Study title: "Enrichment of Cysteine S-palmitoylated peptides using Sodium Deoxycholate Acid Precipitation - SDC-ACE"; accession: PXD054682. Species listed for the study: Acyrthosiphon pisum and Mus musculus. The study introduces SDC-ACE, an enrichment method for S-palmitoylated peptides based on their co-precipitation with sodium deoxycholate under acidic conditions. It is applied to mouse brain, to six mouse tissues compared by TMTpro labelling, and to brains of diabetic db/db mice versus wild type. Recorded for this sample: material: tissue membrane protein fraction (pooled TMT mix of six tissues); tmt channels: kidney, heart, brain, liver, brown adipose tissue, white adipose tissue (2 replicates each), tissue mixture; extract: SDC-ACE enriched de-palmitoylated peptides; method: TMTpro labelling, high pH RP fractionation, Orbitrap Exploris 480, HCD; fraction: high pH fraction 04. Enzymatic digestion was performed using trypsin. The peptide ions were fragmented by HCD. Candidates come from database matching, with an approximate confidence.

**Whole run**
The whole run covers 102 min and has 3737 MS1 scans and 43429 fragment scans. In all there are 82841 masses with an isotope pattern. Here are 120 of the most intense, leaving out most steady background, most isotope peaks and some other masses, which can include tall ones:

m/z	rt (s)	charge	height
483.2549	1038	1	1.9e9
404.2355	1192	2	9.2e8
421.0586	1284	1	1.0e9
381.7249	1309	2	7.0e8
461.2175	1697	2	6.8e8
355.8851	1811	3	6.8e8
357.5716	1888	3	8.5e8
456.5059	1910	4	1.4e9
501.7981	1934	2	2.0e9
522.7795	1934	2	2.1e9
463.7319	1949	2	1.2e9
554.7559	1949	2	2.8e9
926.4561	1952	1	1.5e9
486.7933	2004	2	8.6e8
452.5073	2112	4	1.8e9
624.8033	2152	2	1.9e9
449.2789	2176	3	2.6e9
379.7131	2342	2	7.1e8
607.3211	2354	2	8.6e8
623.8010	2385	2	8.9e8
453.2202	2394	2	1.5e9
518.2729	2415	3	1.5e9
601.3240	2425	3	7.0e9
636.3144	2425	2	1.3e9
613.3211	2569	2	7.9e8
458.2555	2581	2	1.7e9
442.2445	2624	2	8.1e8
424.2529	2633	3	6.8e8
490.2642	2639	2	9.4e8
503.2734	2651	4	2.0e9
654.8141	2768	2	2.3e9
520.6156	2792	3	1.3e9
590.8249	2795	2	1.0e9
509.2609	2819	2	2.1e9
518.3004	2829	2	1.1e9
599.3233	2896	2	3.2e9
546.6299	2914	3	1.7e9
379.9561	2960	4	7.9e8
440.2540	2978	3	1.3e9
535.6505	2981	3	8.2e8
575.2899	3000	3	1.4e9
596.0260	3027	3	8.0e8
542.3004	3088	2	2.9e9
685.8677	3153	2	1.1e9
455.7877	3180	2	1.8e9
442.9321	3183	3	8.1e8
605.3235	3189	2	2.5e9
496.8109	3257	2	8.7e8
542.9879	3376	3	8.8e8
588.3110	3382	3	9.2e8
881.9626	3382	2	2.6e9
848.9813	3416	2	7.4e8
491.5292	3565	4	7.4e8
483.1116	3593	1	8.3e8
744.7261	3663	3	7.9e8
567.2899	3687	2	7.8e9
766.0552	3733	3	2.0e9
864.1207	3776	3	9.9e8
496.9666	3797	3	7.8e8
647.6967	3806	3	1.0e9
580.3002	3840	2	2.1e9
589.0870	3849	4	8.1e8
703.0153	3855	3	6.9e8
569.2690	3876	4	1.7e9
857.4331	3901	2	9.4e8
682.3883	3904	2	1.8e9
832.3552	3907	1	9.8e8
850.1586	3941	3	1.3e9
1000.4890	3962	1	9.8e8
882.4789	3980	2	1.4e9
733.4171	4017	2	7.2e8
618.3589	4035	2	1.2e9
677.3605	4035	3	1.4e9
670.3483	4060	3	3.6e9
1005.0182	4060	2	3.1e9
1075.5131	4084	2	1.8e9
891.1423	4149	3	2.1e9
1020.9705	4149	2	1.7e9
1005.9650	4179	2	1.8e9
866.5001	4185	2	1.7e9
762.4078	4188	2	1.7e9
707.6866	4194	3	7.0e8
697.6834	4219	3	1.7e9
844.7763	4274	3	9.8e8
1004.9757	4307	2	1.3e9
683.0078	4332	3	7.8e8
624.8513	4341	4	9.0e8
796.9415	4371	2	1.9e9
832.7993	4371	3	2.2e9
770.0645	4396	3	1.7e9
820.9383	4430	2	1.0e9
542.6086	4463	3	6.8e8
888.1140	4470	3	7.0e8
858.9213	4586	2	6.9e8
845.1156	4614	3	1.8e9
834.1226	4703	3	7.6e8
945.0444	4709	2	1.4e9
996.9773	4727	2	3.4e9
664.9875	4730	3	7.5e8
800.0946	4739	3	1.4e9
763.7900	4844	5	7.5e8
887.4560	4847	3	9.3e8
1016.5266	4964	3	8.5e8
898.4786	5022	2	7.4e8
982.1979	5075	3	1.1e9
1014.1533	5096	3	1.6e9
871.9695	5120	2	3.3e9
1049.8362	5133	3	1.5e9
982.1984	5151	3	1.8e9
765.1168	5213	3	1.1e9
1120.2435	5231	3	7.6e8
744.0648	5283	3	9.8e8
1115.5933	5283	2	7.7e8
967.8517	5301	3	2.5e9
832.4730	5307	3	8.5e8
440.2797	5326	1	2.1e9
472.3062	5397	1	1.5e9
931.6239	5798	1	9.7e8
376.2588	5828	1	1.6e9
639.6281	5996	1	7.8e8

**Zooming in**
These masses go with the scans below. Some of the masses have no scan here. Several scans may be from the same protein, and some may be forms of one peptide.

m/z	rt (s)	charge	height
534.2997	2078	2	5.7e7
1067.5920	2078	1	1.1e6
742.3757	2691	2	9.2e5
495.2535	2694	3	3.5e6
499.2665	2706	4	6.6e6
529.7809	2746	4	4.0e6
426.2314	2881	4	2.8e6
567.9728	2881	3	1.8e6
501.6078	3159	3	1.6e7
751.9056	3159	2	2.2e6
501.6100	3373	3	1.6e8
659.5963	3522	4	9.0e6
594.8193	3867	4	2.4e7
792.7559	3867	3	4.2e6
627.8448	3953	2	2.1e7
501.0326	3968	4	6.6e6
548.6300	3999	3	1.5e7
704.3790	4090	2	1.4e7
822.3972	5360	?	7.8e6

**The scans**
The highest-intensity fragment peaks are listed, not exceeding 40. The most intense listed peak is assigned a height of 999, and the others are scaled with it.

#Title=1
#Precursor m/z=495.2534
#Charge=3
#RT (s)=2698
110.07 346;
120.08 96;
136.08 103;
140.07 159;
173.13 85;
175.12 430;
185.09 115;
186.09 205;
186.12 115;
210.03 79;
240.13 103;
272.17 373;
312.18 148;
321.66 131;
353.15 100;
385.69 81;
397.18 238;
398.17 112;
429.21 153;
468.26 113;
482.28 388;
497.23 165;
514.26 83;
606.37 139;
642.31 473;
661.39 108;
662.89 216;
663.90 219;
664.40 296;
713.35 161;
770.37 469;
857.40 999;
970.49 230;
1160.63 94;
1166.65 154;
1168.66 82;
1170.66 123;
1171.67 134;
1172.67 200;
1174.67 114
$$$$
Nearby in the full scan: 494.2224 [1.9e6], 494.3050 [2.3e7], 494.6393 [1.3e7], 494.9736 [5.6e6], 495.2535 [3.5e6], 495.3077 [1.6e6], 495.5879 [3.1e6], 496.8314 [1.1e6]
Peak annotations: 175.12 is y1 +R | 312.18 is y2 +H | 482.28 is y4 +GL | 642.31 is y5 +C[+57.0215] | 321.66 is y5^2 | 713.35 is y6 +A | 770.37 is y7 +G | 385.69 is y7^2 | 857.40 is y8 +S | 429.21 is y8^2 | 970.49 is y9 +L | 514.26 is b5 | 397.18 is b4-H2O | 398.17 is b4-NH3 | 497.23 is b5-NH3 | 186.09 is internal-AN | 110.07 is imm(H)
Candidates, best first: {"QTANVLSGAC[+57.0215]GLHR": "99%"}

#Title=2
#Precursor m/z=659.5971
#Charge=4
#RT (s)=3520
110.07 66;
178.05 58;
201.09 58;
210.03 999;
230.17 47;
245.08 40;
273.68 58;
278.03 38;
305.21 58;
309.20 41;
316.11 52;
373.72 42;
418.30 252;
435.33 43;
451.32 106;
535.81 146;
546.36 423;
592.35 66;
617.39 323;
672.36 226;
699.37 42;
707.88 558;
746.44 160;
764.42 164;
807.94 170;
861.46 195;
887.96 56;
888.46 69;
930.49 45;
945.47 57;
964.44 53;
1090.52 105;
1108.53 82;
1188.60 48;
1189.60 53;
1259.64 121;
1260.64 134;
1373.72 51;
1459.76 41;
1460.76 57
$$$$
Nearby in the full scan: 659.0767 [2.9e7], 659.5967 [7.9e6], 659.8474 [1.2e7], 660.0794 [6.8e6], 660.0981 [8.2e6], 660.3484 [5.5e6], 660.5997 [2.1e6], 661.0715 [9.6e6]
Peak annotations: 451.32 is y1 +K[+304.2071] | 535.81 is y6^2 | 592.35 is y7^2 +L | 672.36 is y8^2 +C[+57.0215] | 707.88 is y9^2 +A | 764.42 is y10^2 +I | 807.94 is y11^2 +S | 887.96 is y12^2 +C[+57.0215] | 945.47 is y13^2 +D | 418.30 is b1 +[+304.2071]-L | 546.36 is b2 +Q | 617.39 is b3 +A | 746.44 is b4 +E | 861.46 is b5 +D | 1108.53 is b7 +C[+57.0215]S | 699.37 is y9-NH3^2 | 1090.52 is b7-H2O | 201.09 is internal-AE | 245.08 is internal-ED | 316.11 is internal-AED | 110.07 is imm(H) | 305.21 is intact tag | 888.46 is y12^2 13C
Candidates, best first: {"[+304.2071]-LQAEDC[+57.0215]SIAC[+57.0215]LPRNHDK[+304.2071]": "99%"}

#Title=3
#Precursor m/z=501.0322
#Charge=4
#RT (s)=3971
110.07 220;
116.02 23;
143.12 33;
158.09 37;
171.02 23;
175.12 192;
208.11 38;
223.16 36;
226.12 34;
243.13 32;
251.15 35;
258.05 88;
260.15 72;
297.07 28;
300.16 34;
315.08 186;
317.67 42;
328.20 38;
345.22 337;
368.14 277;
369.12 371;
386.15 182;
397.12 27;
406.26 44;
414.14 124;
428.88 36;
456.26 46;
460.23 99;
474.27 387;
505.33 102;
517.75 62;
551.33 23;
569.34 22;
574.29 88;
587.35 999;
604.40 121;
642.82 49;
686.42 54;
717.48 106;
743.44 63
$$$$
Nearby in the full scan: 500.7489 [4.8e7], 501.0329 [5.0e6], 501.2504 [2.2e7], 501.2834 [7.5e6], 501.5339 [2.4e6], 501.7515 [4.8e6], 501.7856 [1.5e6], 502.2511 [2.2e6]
Peak annotations: 175.12 is y1 +R | 260.15 is y4^2 +TSR | 317.67 is y5^2 +D | 460.23 is y8^2 +GLD | 517.75 is y9^2 +D | 574.29 is y10^2 +I | 642.82 is y11^2 +H | 428.88 is y11^3 | 406.26 is b1 +[+304.2071]-T | 505.33 is b2 +V | 604.40 is b3 +V | 717.48 is b4 +L | 158.09 is y1-NH3 | 251.15 is y4-H2O^2 | 110.07 is imm(H)
Candidates, best first: {"[+304.2071]-TVVLHIDGLDDTSRR": "99%"}

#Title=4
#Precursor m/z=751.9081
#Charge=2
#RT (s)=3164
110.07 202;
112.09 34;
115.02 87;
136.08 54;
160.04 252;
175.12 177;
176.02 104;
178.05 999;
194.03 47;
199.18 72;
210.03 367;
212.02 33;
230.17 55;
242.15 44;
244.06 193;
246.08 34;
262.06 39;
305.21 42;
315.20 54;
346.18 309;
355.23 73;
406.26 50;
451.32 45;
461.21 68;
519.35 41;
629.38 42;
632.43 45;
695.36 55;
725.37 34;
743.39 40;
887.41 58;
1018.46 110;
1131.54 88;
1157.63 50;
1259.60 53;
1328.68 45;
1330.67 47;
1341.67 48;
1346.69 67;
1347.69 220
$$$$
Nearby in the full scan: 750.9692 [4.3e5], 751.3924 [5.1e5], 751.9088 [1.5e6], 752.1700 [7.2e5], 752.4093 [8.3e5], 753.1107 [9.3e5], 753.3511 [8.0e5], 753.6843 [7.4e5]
Peak annotations: 175.12 is y1 +R | 346.18 is y4 +GGG | 461.21 is y5 +N[+0.9840] | 406.26 is b1 +[+304.2071]-T | 519.35 is b2 +I | 632.43 is b3 +I | 1157.63 is b7 | 743.39 is p-NH3^2 | 110.07 is imm(H) | 112.09 is imm(R-NH3) | 305.21 is intact tag
Candidates, best first: {"[+304.2071]-TIIHC[+57.0215]LN[+0.9840]GGGR": "99%"}

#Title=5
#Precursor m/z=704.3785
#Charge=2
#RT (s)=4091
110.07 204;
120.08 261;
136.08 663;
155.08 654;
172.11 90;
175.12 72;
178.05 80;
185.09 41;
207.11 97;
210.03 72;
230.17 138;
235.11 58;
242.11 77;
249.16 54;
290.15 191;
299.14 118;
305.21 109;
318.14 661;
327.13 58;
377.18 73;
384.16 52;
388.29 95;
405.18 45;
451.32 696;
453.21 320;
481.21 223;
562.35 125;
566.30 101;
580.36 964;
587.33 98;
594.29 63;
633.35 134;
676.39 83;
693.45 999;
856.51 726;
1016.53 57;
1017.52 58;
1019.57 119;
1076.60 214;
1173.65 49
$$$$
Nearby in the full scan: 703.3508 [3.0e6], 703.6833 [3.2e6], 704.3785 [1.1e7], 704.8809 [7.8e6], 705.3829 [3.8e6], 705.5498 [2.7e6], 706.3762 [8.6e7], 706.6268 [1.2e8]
Peak annotations: 451.32 is y1 +K[+304.2071] | 580.36 is y2 +E | 693.45 is y3 +L | 856.51 is y4 +Y | 1019.57 is y5 +Y | 1076.60 is y6 +G | 1173.65 is y7 +P | 587.33 is y7^2 | 235.11 is b2 +FS | 562.35 is y2-H2O | 207.11 is a2 | 155.08 is internal-PG | 185.09 is internal-SP | 242.11 is internal-SPG | 299.14 is internal-YY-CO | 318.14 is internal-PGY | 327.13 is internal-YY | 384.16 is internal-GYY | 405.18 is internal-SPGY | 481.21 is internal-PGYY | 594.29 is internal-PGYYL | 120.08 is imm(F) | 136.08 is imm(Y) | 305.21 is intact tag
Candidates, best first: {"FSPGYYLEK[+304.2071]": "99%"}

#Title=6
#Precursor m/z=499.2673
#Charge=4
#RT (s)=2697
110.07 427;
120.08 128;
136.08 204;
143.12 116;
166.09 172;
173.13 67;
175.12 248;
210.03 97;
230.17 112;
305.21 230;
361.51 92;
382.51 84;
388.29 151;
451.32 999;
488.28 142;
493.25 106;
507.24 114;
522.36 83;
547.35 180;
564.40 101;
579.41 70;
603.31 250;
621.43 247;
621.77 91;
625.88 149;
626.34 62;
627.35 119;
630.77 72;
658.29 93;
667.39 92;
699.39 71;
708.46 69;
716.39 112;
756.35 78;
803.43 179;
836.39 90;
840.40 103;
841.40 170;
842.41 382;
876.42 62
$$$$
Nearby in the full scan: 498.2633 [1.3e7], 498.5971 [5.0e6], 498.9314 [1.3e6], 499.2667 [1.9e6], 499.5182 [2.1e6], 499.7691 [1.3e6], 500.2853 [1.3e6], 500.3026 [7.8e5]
Peak annotations: 451.32 is y1 +K[+304.2071] | 564.40 is y2 +I | 621.43 is y3 +G | 876.42 is b5 | 507.24 is b6^2 +H | 630.77 is b8^2 +C[+57.0215]S | 621.77 is b8-H2O^2 | 110.07 is imm(H) | 305.21 is intact tag
Candidates, best first: {"[+304.2071]-M[+15.9949]AEHSHC[+57.0215]SLGIK[+304.2071]": "99%"}

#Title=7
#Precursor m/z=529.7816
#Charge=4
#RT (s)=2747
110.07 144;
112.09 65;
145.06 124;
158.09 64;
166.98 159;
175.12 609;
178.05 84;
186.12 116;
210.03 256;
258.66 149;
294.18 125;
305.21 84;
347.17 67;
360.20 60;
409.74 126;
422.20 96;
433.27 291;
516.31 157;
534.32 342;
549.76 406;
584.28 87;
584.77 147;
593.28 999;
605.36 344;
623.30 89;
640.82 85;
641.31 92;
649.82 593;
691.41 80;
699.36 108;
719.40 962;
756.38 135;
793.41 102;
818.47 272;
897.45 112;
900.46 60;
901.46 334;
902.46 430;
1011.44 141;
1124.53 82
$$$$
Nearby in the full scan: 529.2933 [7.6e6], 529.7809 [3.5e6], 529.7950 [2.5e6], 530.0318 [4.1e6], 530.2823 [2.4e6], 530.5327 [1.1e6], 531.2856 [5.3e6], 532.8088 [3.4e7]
Peak annotations: 175.12 is y1 +R | 347.17 is y3 +GD | 549.76 is y10^2 | 593.28 is y11^2 +S | 649.82 is y12^2 +L | 699.36 is y13^2 +V | 756.38 is y14^2 +N | 433.27 is b1 +[+304.2071]-Q | 534.32 is b2 +T | 605.36 is b3 +A | 719.40 is b4 +N | 818.47 is b5 +V | 158.09 is y1-NH3 | 623.30 is y5-NH3 | 793.41 is y7-NH3 | 584.28 is y11-H2O^2 | 584.77 is y11-NH3^2 | 640.82 is y12-H2O^2 | 641.31 is y12-NH3^2 | 516.31 is b2-H2O | 691.41 is a4 | 145.06 is internal-SG | 110.07 is imm(H) | 112.09 is imm(R-NH3) | 305.21 is intact tag
Candidates, best first: {"[+304.2071]-QTANVLSGAC[+57.0215]GLHRGDR": "99%"}

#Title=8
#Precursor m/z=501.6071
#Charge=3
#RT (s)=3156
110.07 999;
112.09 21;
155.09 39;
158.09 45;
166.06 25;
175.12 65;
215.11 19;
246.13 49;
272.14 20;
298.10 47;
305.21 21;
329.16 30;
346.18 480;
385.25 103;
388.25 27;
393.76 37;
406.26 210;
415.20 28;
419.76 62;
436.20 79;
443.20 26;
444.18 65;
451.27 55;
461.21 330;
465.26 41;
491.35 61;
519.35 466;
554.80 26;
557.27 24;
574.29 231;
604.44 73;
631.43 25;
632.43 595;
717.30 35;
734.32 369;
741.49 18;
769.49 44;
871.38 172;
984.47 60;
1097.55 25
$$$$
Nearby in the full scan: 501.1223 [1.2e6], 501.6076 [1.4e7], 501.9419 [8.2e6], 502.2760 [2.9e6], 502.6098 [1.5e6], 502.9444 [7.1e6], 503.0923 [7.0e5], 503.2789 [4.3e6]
The same neutral mass as scan 4, at another charge and at about the same time. Recurring here: that scan's b1, b2, b3, y1, y4 and y5.
Peak annotations: 175.12 is y1 +R | 346.18 is y4 +GGG | 461.21 is y5 +N[+0.9840] | 574.29 is y6 +L | 734.32 is y7 +C[+57.0215] | 871.38 is y8 +H | 436.20 is y8^2 | 984.47 is y9 +I | 1097.55 is y10 +I | 406.26 is b1 +[+304.2071]-T | 519.35 is b2 +I | 632.43 is b3 +I | 769.49 is b4 +H | 385.25 is b4^2 | 465.26 is b5^2 +C[+57.0215] | 158.09 is y1-NH3 | 215.11 is y2-NH3 | 272.14 is y3-NH3 | 329.16 is y4-NH3 | 444.18 is y5-NH3 | 557.27 is y6-NH3 | 717.30 is y7-NH3 | 491.35 is a2 | 604.44 is a3 | 741.49 is a4 | 298.10 is internal-HC[+57.0215] | 110.07 is imm(H) | 112.09 is imm(R-NH3) | 305.21 is intact tag
Candidates, best first: {"[+304.2071]-TIIHC[+57.0215]LN[+0.9840]GGGR": "99%"}

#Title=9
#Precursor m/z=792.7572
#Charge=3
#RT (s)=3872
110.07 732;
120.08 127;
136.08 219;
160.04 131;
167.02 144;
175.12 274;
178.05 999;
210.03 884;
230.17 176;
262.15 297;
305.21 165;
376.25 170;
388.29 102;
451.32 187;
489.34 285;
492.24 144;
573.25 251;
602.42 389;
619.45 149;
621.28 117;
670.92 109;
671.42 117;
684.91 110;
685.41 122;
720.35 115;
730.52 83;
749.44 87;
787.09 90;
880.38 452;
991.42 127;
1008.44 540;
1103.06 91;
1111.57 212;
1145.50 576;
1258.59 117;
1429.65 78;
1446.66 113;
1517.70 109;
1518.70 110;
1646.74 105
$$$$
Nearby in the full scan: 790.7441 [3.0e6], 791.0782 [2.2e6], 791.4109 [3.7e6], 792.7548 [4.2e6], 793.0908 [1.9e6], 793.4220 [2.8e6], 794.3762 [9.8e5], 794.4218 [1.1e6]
Peak annotations: 175.12 is y1 +R | 262.15 is y2 +S | 492.24 is y4 +TE | 621.28 is y5 +E | 720.35 is y6 +V | 880.38 is y7 +C[+57.0215] | 1008.44 is y8 +Q | 1145.50 is y9 +H | 573.25 is y9^2 | 1258.59 is y10 +I | 1446.66 is y12 +ST | 1517.70 is y13 +A | 1646.74 is y14 +E | 730.52 is b4 | 684.91 is b10^2 | 991.42 is y8-NH3 | 787.09 is p-NH3^3 | 110.07 is imm(H) | 305.21 is intact tag | 685.41 is b10^2 13C | 1518.70 is y13 13C
Candidates, best first: {"ALLK[+304.2071]EASTIHQC[+57.0215]VETESR": "99%"}

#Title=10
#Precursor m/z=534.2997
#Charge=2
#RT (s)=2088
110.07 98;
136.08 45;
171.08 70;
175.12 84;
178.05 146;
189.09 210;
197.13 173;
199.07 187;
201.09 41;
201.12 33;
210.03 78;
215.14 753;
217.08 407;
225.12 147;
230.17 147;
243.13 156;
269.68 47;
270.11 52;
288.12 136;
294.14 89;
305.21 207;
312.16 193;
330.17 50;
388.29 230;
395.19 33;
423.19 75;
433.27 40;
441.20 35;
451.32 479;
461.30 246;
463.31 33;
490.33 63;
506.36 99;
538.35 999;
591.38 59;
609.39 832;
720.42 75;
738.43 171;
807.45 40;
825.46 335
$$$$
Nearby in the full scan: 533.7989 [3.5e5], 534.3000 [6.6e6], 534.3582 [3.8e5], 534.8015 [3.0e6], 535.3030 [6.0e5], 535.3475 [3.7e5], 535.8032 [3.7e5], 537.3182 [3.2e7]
Peak annotations: 451.32 is y1 +K[+304.2071] | 538.35 is y2 +S | 609.39 is y3 +A | 738.43 is y4 +E | 825.46 is y5 +S | 243.13 is b2 +EL | 330.17 is b3 +S | 591.38 is y3-H2O | 720.42 is y4-H2O | 807.45 is y5-H2O | 225.12 is b2-H2O | 312.16 is b3-H2O | 441.20 is b4-H2O | 215.14 is a2 | 189.09 is internal-SE-CO | 199.07 is internal-SE-H2O | 201.09 is internal-EA | 201.12 is internal-LS | 217.08 is internal-SE | 270.11 is internal-SEA-H2O | 288.12 is internal-SEA | 305.21 is intact tag
Candidates, best first: {"ELSEASK[+304.2071]": "99%"}

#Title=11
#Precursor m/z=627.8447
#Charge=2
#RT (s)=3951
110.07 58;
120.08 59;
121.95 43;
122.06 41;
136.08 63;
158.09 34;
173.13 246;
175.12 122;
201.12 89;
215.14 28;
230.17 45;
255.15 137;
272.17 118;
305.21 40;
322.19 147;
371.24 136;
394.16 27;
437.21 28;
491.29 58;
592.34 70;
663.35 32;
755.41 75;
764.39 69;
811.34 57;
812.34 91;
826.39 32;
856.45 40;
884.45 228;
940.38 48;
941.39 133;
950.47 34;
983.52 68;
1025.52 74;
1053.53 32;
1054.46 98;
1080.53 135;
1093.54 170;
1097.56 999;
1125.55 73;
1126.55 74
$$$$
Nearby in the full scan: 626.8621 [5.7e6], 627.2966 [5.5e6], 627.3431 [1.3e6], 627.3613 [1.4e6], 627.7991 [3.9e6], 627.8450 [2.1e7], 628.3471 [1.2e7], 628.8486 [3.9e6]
Peak annotations: 175.12 is y1 +R | 272.17 is y2 +P | 371.24 is y3 +V | 663.35 is y5 +YE | 764.39 is y6 +T | 491.29 is b1 +[+304.2071]-W | 592.34 is b2 +T | 755.41 is b3 +Y | 884.45 is b4 +E | 983.52 is b5 +V | 158.09 is y1-NH3 | 255.15 is y2-NH3 | 856.45 is a4 | 394.16 is internal-TYE | 136.08 is imm(Y) | 305.21 is intact tag
Candidates, best first: {"[+304.2071]-WTYEVPR": "99%"}

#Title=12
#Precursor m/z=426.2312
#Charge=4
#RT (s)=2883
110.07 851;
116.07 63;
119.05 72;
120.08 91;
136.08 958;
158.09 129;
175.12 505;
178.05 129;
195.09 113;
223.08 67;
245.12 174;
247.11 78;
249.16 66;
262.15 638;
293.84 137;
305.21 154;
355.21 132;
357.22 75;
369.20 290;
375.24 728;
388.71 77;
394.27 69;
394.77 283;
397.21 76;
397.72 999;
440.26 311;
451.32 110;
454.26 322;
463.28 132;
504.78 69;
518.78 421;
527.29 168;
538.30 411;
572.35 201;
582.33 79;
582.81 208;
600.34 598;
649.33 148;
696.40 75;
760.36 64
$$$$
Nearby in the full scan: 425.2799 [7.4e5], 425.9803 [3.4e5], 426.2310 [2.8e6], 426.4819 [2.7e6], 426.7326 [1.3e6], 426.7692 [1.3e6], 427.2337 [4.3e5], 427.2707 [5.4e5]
Peak annotations: 175.12 is y1 +R | 262.15 is y2 +S | 375.24 is y3 +L | 538.30 is y4 +Y | 463.28 is b2 +[+304.2071]-AS | 600.34 is b3 +H | 369.20 is b4^2 +H | 397.72 is b5^2 +G | 454.26 is b6^2 +L | 518.78 is b7^2 +E | 582.81 is b8^2 +Q | 158.09 is y1-NH3 | 245.12 is y2-NH3 | 357.22 is y3-H2O | 649.33 is y5-NH3 | 582.33 is b3-H2O | 388.71 is b5-H2O^2 | 572.35 is a3 | 195.09 is internal-HG | 110.07 is imm(H) | 136.08 is imm(Y) | 305.21 is intact tag
Candidates, best first: {"[+304.2071]-ASHHGLEQYLSR": "99%"}

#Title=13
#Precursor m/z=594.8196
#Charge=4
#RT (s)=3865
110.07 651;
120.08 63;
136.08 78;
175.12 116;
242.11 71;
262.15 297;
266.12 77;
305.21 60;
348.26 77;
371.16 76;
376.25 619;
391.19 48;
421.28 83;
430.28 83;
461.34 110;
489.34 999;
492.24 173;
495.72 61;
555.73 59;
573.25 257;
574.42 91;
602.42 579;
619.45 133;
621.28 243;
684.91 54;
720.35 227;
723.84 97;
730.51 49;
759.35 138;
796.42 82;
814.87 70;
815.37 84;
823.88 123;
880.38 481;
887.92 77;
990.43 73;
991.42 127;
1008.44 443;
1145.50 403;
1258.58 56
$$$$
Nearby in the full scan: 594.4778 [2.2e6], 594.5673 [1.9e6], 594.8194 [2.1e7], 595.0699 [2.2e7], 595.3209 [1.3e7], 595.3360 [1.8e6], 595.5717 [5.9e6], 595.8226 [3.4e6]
Same neutral mass as scan 9, at another charge and at about the same time. Recurring here: that scan's y4, y5, y6, y7, y8, y9, y9^2 and y10.
Peak annotations: 175.12 is y1 +R | 262.15 is y2 +S | 391.19 is y3 +E | 492.24 is y4 +T | 621.28 is y5 +E | 720.35 is y6 +V | 880.38 is y7 +C[+57.0215] | 1008.44 is y8 +Q | 1145.50 is y9 +H | 573.25 is y9^2 | 1258.58 is y10 +I | 723.84 is y12^2 +ST | 759.35 is y13^2 +A | 823.88 is y14^2 +E | 730.51 is b4 | 430.28 is b5^2 +E | 684.91 is b10^2 | 990.43 is y8-H2O | 991.42 is y8-NH3 | 495.72 is y8-H2O^2 | 814.87 is y14-H2O^2 | 815.37 is y14-NH3^2 | 421.28 is b5-H2O^2 | 266.12 is internal-HQ | 110.07 is imm(H) | 305.21 is intact tag
Candidates, best first: {"ALLK[+304.2071]EASTIHQC[+57.0215]VETESR": "99%"}

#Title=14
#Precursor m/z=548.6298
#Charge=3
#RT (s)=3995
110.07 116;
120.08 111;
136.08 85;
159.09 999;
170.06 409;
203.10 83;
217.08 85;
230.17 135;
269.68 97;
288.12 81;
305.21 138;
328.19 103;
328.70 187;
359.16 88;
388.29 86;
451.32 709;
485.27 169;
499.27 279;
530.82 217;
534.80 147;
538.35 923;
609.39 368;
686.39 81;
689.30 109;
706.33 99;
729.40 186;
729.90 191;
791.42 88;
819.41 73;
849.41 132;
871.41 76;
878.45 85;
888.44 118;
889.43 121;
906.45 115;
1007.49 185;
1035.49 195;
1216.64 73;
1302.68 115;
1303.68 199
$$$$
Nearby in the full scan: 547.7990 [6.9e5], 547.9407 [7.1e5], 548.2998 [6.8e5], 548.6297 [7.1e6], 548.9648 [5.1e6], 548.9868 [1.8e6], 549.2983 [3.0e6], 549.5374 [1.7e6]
Against scan 10, this peptide measures about 576.28 Da heavier. Shared peaks include scan 10's y1, y2 and y3. Moved by the same mass: scan 10's b2 to 819.41 (b6 here), b3 to 906.45 (b7 here).
Peak annotations: 451.32 is y1 +K[+304.2071] | 538.35 is y2 +S | 269.68 is y2^2 | 609.39 is y3 +A | 729.40 is y10^2 | 706.33 is b5 | 819.41 is b6 +L | 906.45 is b7 +S | 1035.49 is b8 +E | 689.30 is b5-NH3 | 888.44 is b7-H2O | 791.42 is a6 | 878.45 is a7 | 1007.49 is a8 | 217.08 is internal-SE | 288.12 is internal-SEA | 120.08 is imm(F) | 159.09 is imm(W) | 305.21 is intact tag | 729.90 is y10^2 13C | 889.43 is b7-H2O 13C
Candidates, best first: {"WSFRELSEASK[+304.2071]": "99%"}

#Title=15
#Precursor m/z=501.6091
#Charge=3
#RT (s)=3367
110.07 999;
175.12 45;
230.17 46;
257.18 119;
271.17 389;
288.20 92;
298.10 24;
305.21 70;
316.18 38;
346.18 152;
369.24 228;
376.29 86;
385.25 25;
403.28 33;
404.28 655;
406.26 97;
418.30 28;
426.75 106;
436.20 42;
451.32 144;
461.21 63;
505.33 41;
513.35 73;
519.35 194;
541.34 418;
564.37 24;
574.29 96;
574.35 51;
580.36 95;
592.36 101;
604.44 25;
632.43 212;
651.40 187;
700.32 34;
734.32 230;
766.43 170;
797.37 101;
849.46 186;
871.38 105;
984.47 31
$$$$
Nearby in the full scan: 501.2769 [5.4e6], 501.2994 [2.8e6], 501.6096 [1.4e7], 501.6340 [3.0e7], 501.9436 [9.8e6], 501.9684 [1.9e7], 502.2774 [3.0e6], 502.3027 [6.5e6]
Same neutral mass as scan 4, in a different charge state, but 3 min later. Recurring here: that scan's b1, b2, b3, y1, y4 and y5.
Peak annotations: 175.12 is y1 +R | 346.18 is y4 +GGG | 461.21 is y5 +N[+0.9840] | 574.29 is y6 +L | 734.32 is y7 +C[+57.0215] | 871.38 is y8 +H | 436.20 is y8^2 | 984.47 is y9 +I | 406.26 is b1 +[+304.2071]-T | 519.35 is b2 +I | 632.43 is b3 +I | 385.25 is b4^2 +H | 604.44 is a3 | 110.07 is imm(H) | 305.21 is intact tag
Candidates, best first: {"[+304.2071]-TIIHC[+57.0215]LN[+0.9840]GGGR": "99%"}

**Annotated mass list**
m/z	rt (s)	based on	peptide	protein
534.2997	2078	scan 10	ELSEASK[+304.2071]	Acsm2 (or a close relative)
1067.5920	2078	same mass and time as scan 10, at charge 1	ELSEASK[+304.2071]	Acsm2 (or a close relative)
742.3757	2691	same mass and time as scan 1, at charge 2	QTANVLSGAC[+57.0215]GLHR	Acsm2
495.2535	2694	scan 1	QTANVLSGAC[+57.0215]GLHR	Acsm2
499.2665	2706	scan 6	[+304.2071]-M[+15.9949]AEHSHC[+57.0215]SLGIK[+304.2071]	Acsm2
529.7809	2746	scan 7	[+304.2071]-QTANVLSGAC[+57.0215]GLHRGDR	Acsm2
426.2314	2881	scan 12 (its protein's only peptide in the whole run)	[+304.2071]-ASHHGLEQYLSR	Camlg (rests on one peptide)
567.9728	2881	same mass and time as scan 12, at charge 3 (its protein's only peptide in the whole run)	[+304.2071]-ASHHGLEQYLSR	Camlg (rests on one peptide)
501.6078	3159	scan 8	[+304.2071]-TIIHC[+57.0215]LN[+0.9840]GGGR	Ptprk
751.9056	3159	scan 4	[+304.2071]-TIIHC[+57.0215]LN[+0.9840]GGGR	Ptprk
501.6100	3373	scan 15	[+304.2071]-TIIHC[+57.0215]LN[+0.9840]GGGR	Ptprk
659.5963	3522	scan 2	[+304.2071]-LQAEDC[+57.0215]SIAC[+57.0215]LPRNHDK[+304.2071]	Ptprk
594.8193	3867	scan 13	ALLK[+304.2071]EASTIHQC[+57.0215]VETESR	Acsm2
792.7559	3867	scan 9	ALLK[+304.2071]EASTIHQC[+57.0215]VETESR	Acsm2
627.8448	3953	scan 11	[+304.2071]-WTYEVPR	Ugt2b36
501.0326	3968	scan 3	[+304.2071]-TVVLHIDGLDDTSRR	Armc1
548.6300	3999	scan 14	WSFRELSEASK[+304.2071]	Acsm2
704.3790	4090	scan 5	FSPGYYLEK[+304.2071]	Ugt2b36
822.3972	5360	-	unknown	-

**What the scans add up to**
- Scans 1, 6, 7, 9, 10, 13 and 14: 6 peptides of Acyl-coenzyme A synthetase ACSM2, mitochondrial (Acsm2, Q8K0L3). These scans cover residues 81-108, 196-213 and 230-241 of its 575 residues. 1 of the peptides could also come from a close relative.
- Scans 2, 4, 8 and 15: 2 peptides of Receptor-type tyrosine-protein phosphatase kappa (Ptprk, P35822). These scans cover residues 1205-1221 and 1390-1400 of its 1457 residues.
- Scans 5 and 11: 2 peptides of UDP-glucuronosyltransferase (Ugt2b36, Q3UEP4). These scans cover residues 97-103 and 175-183 of its 530 residues.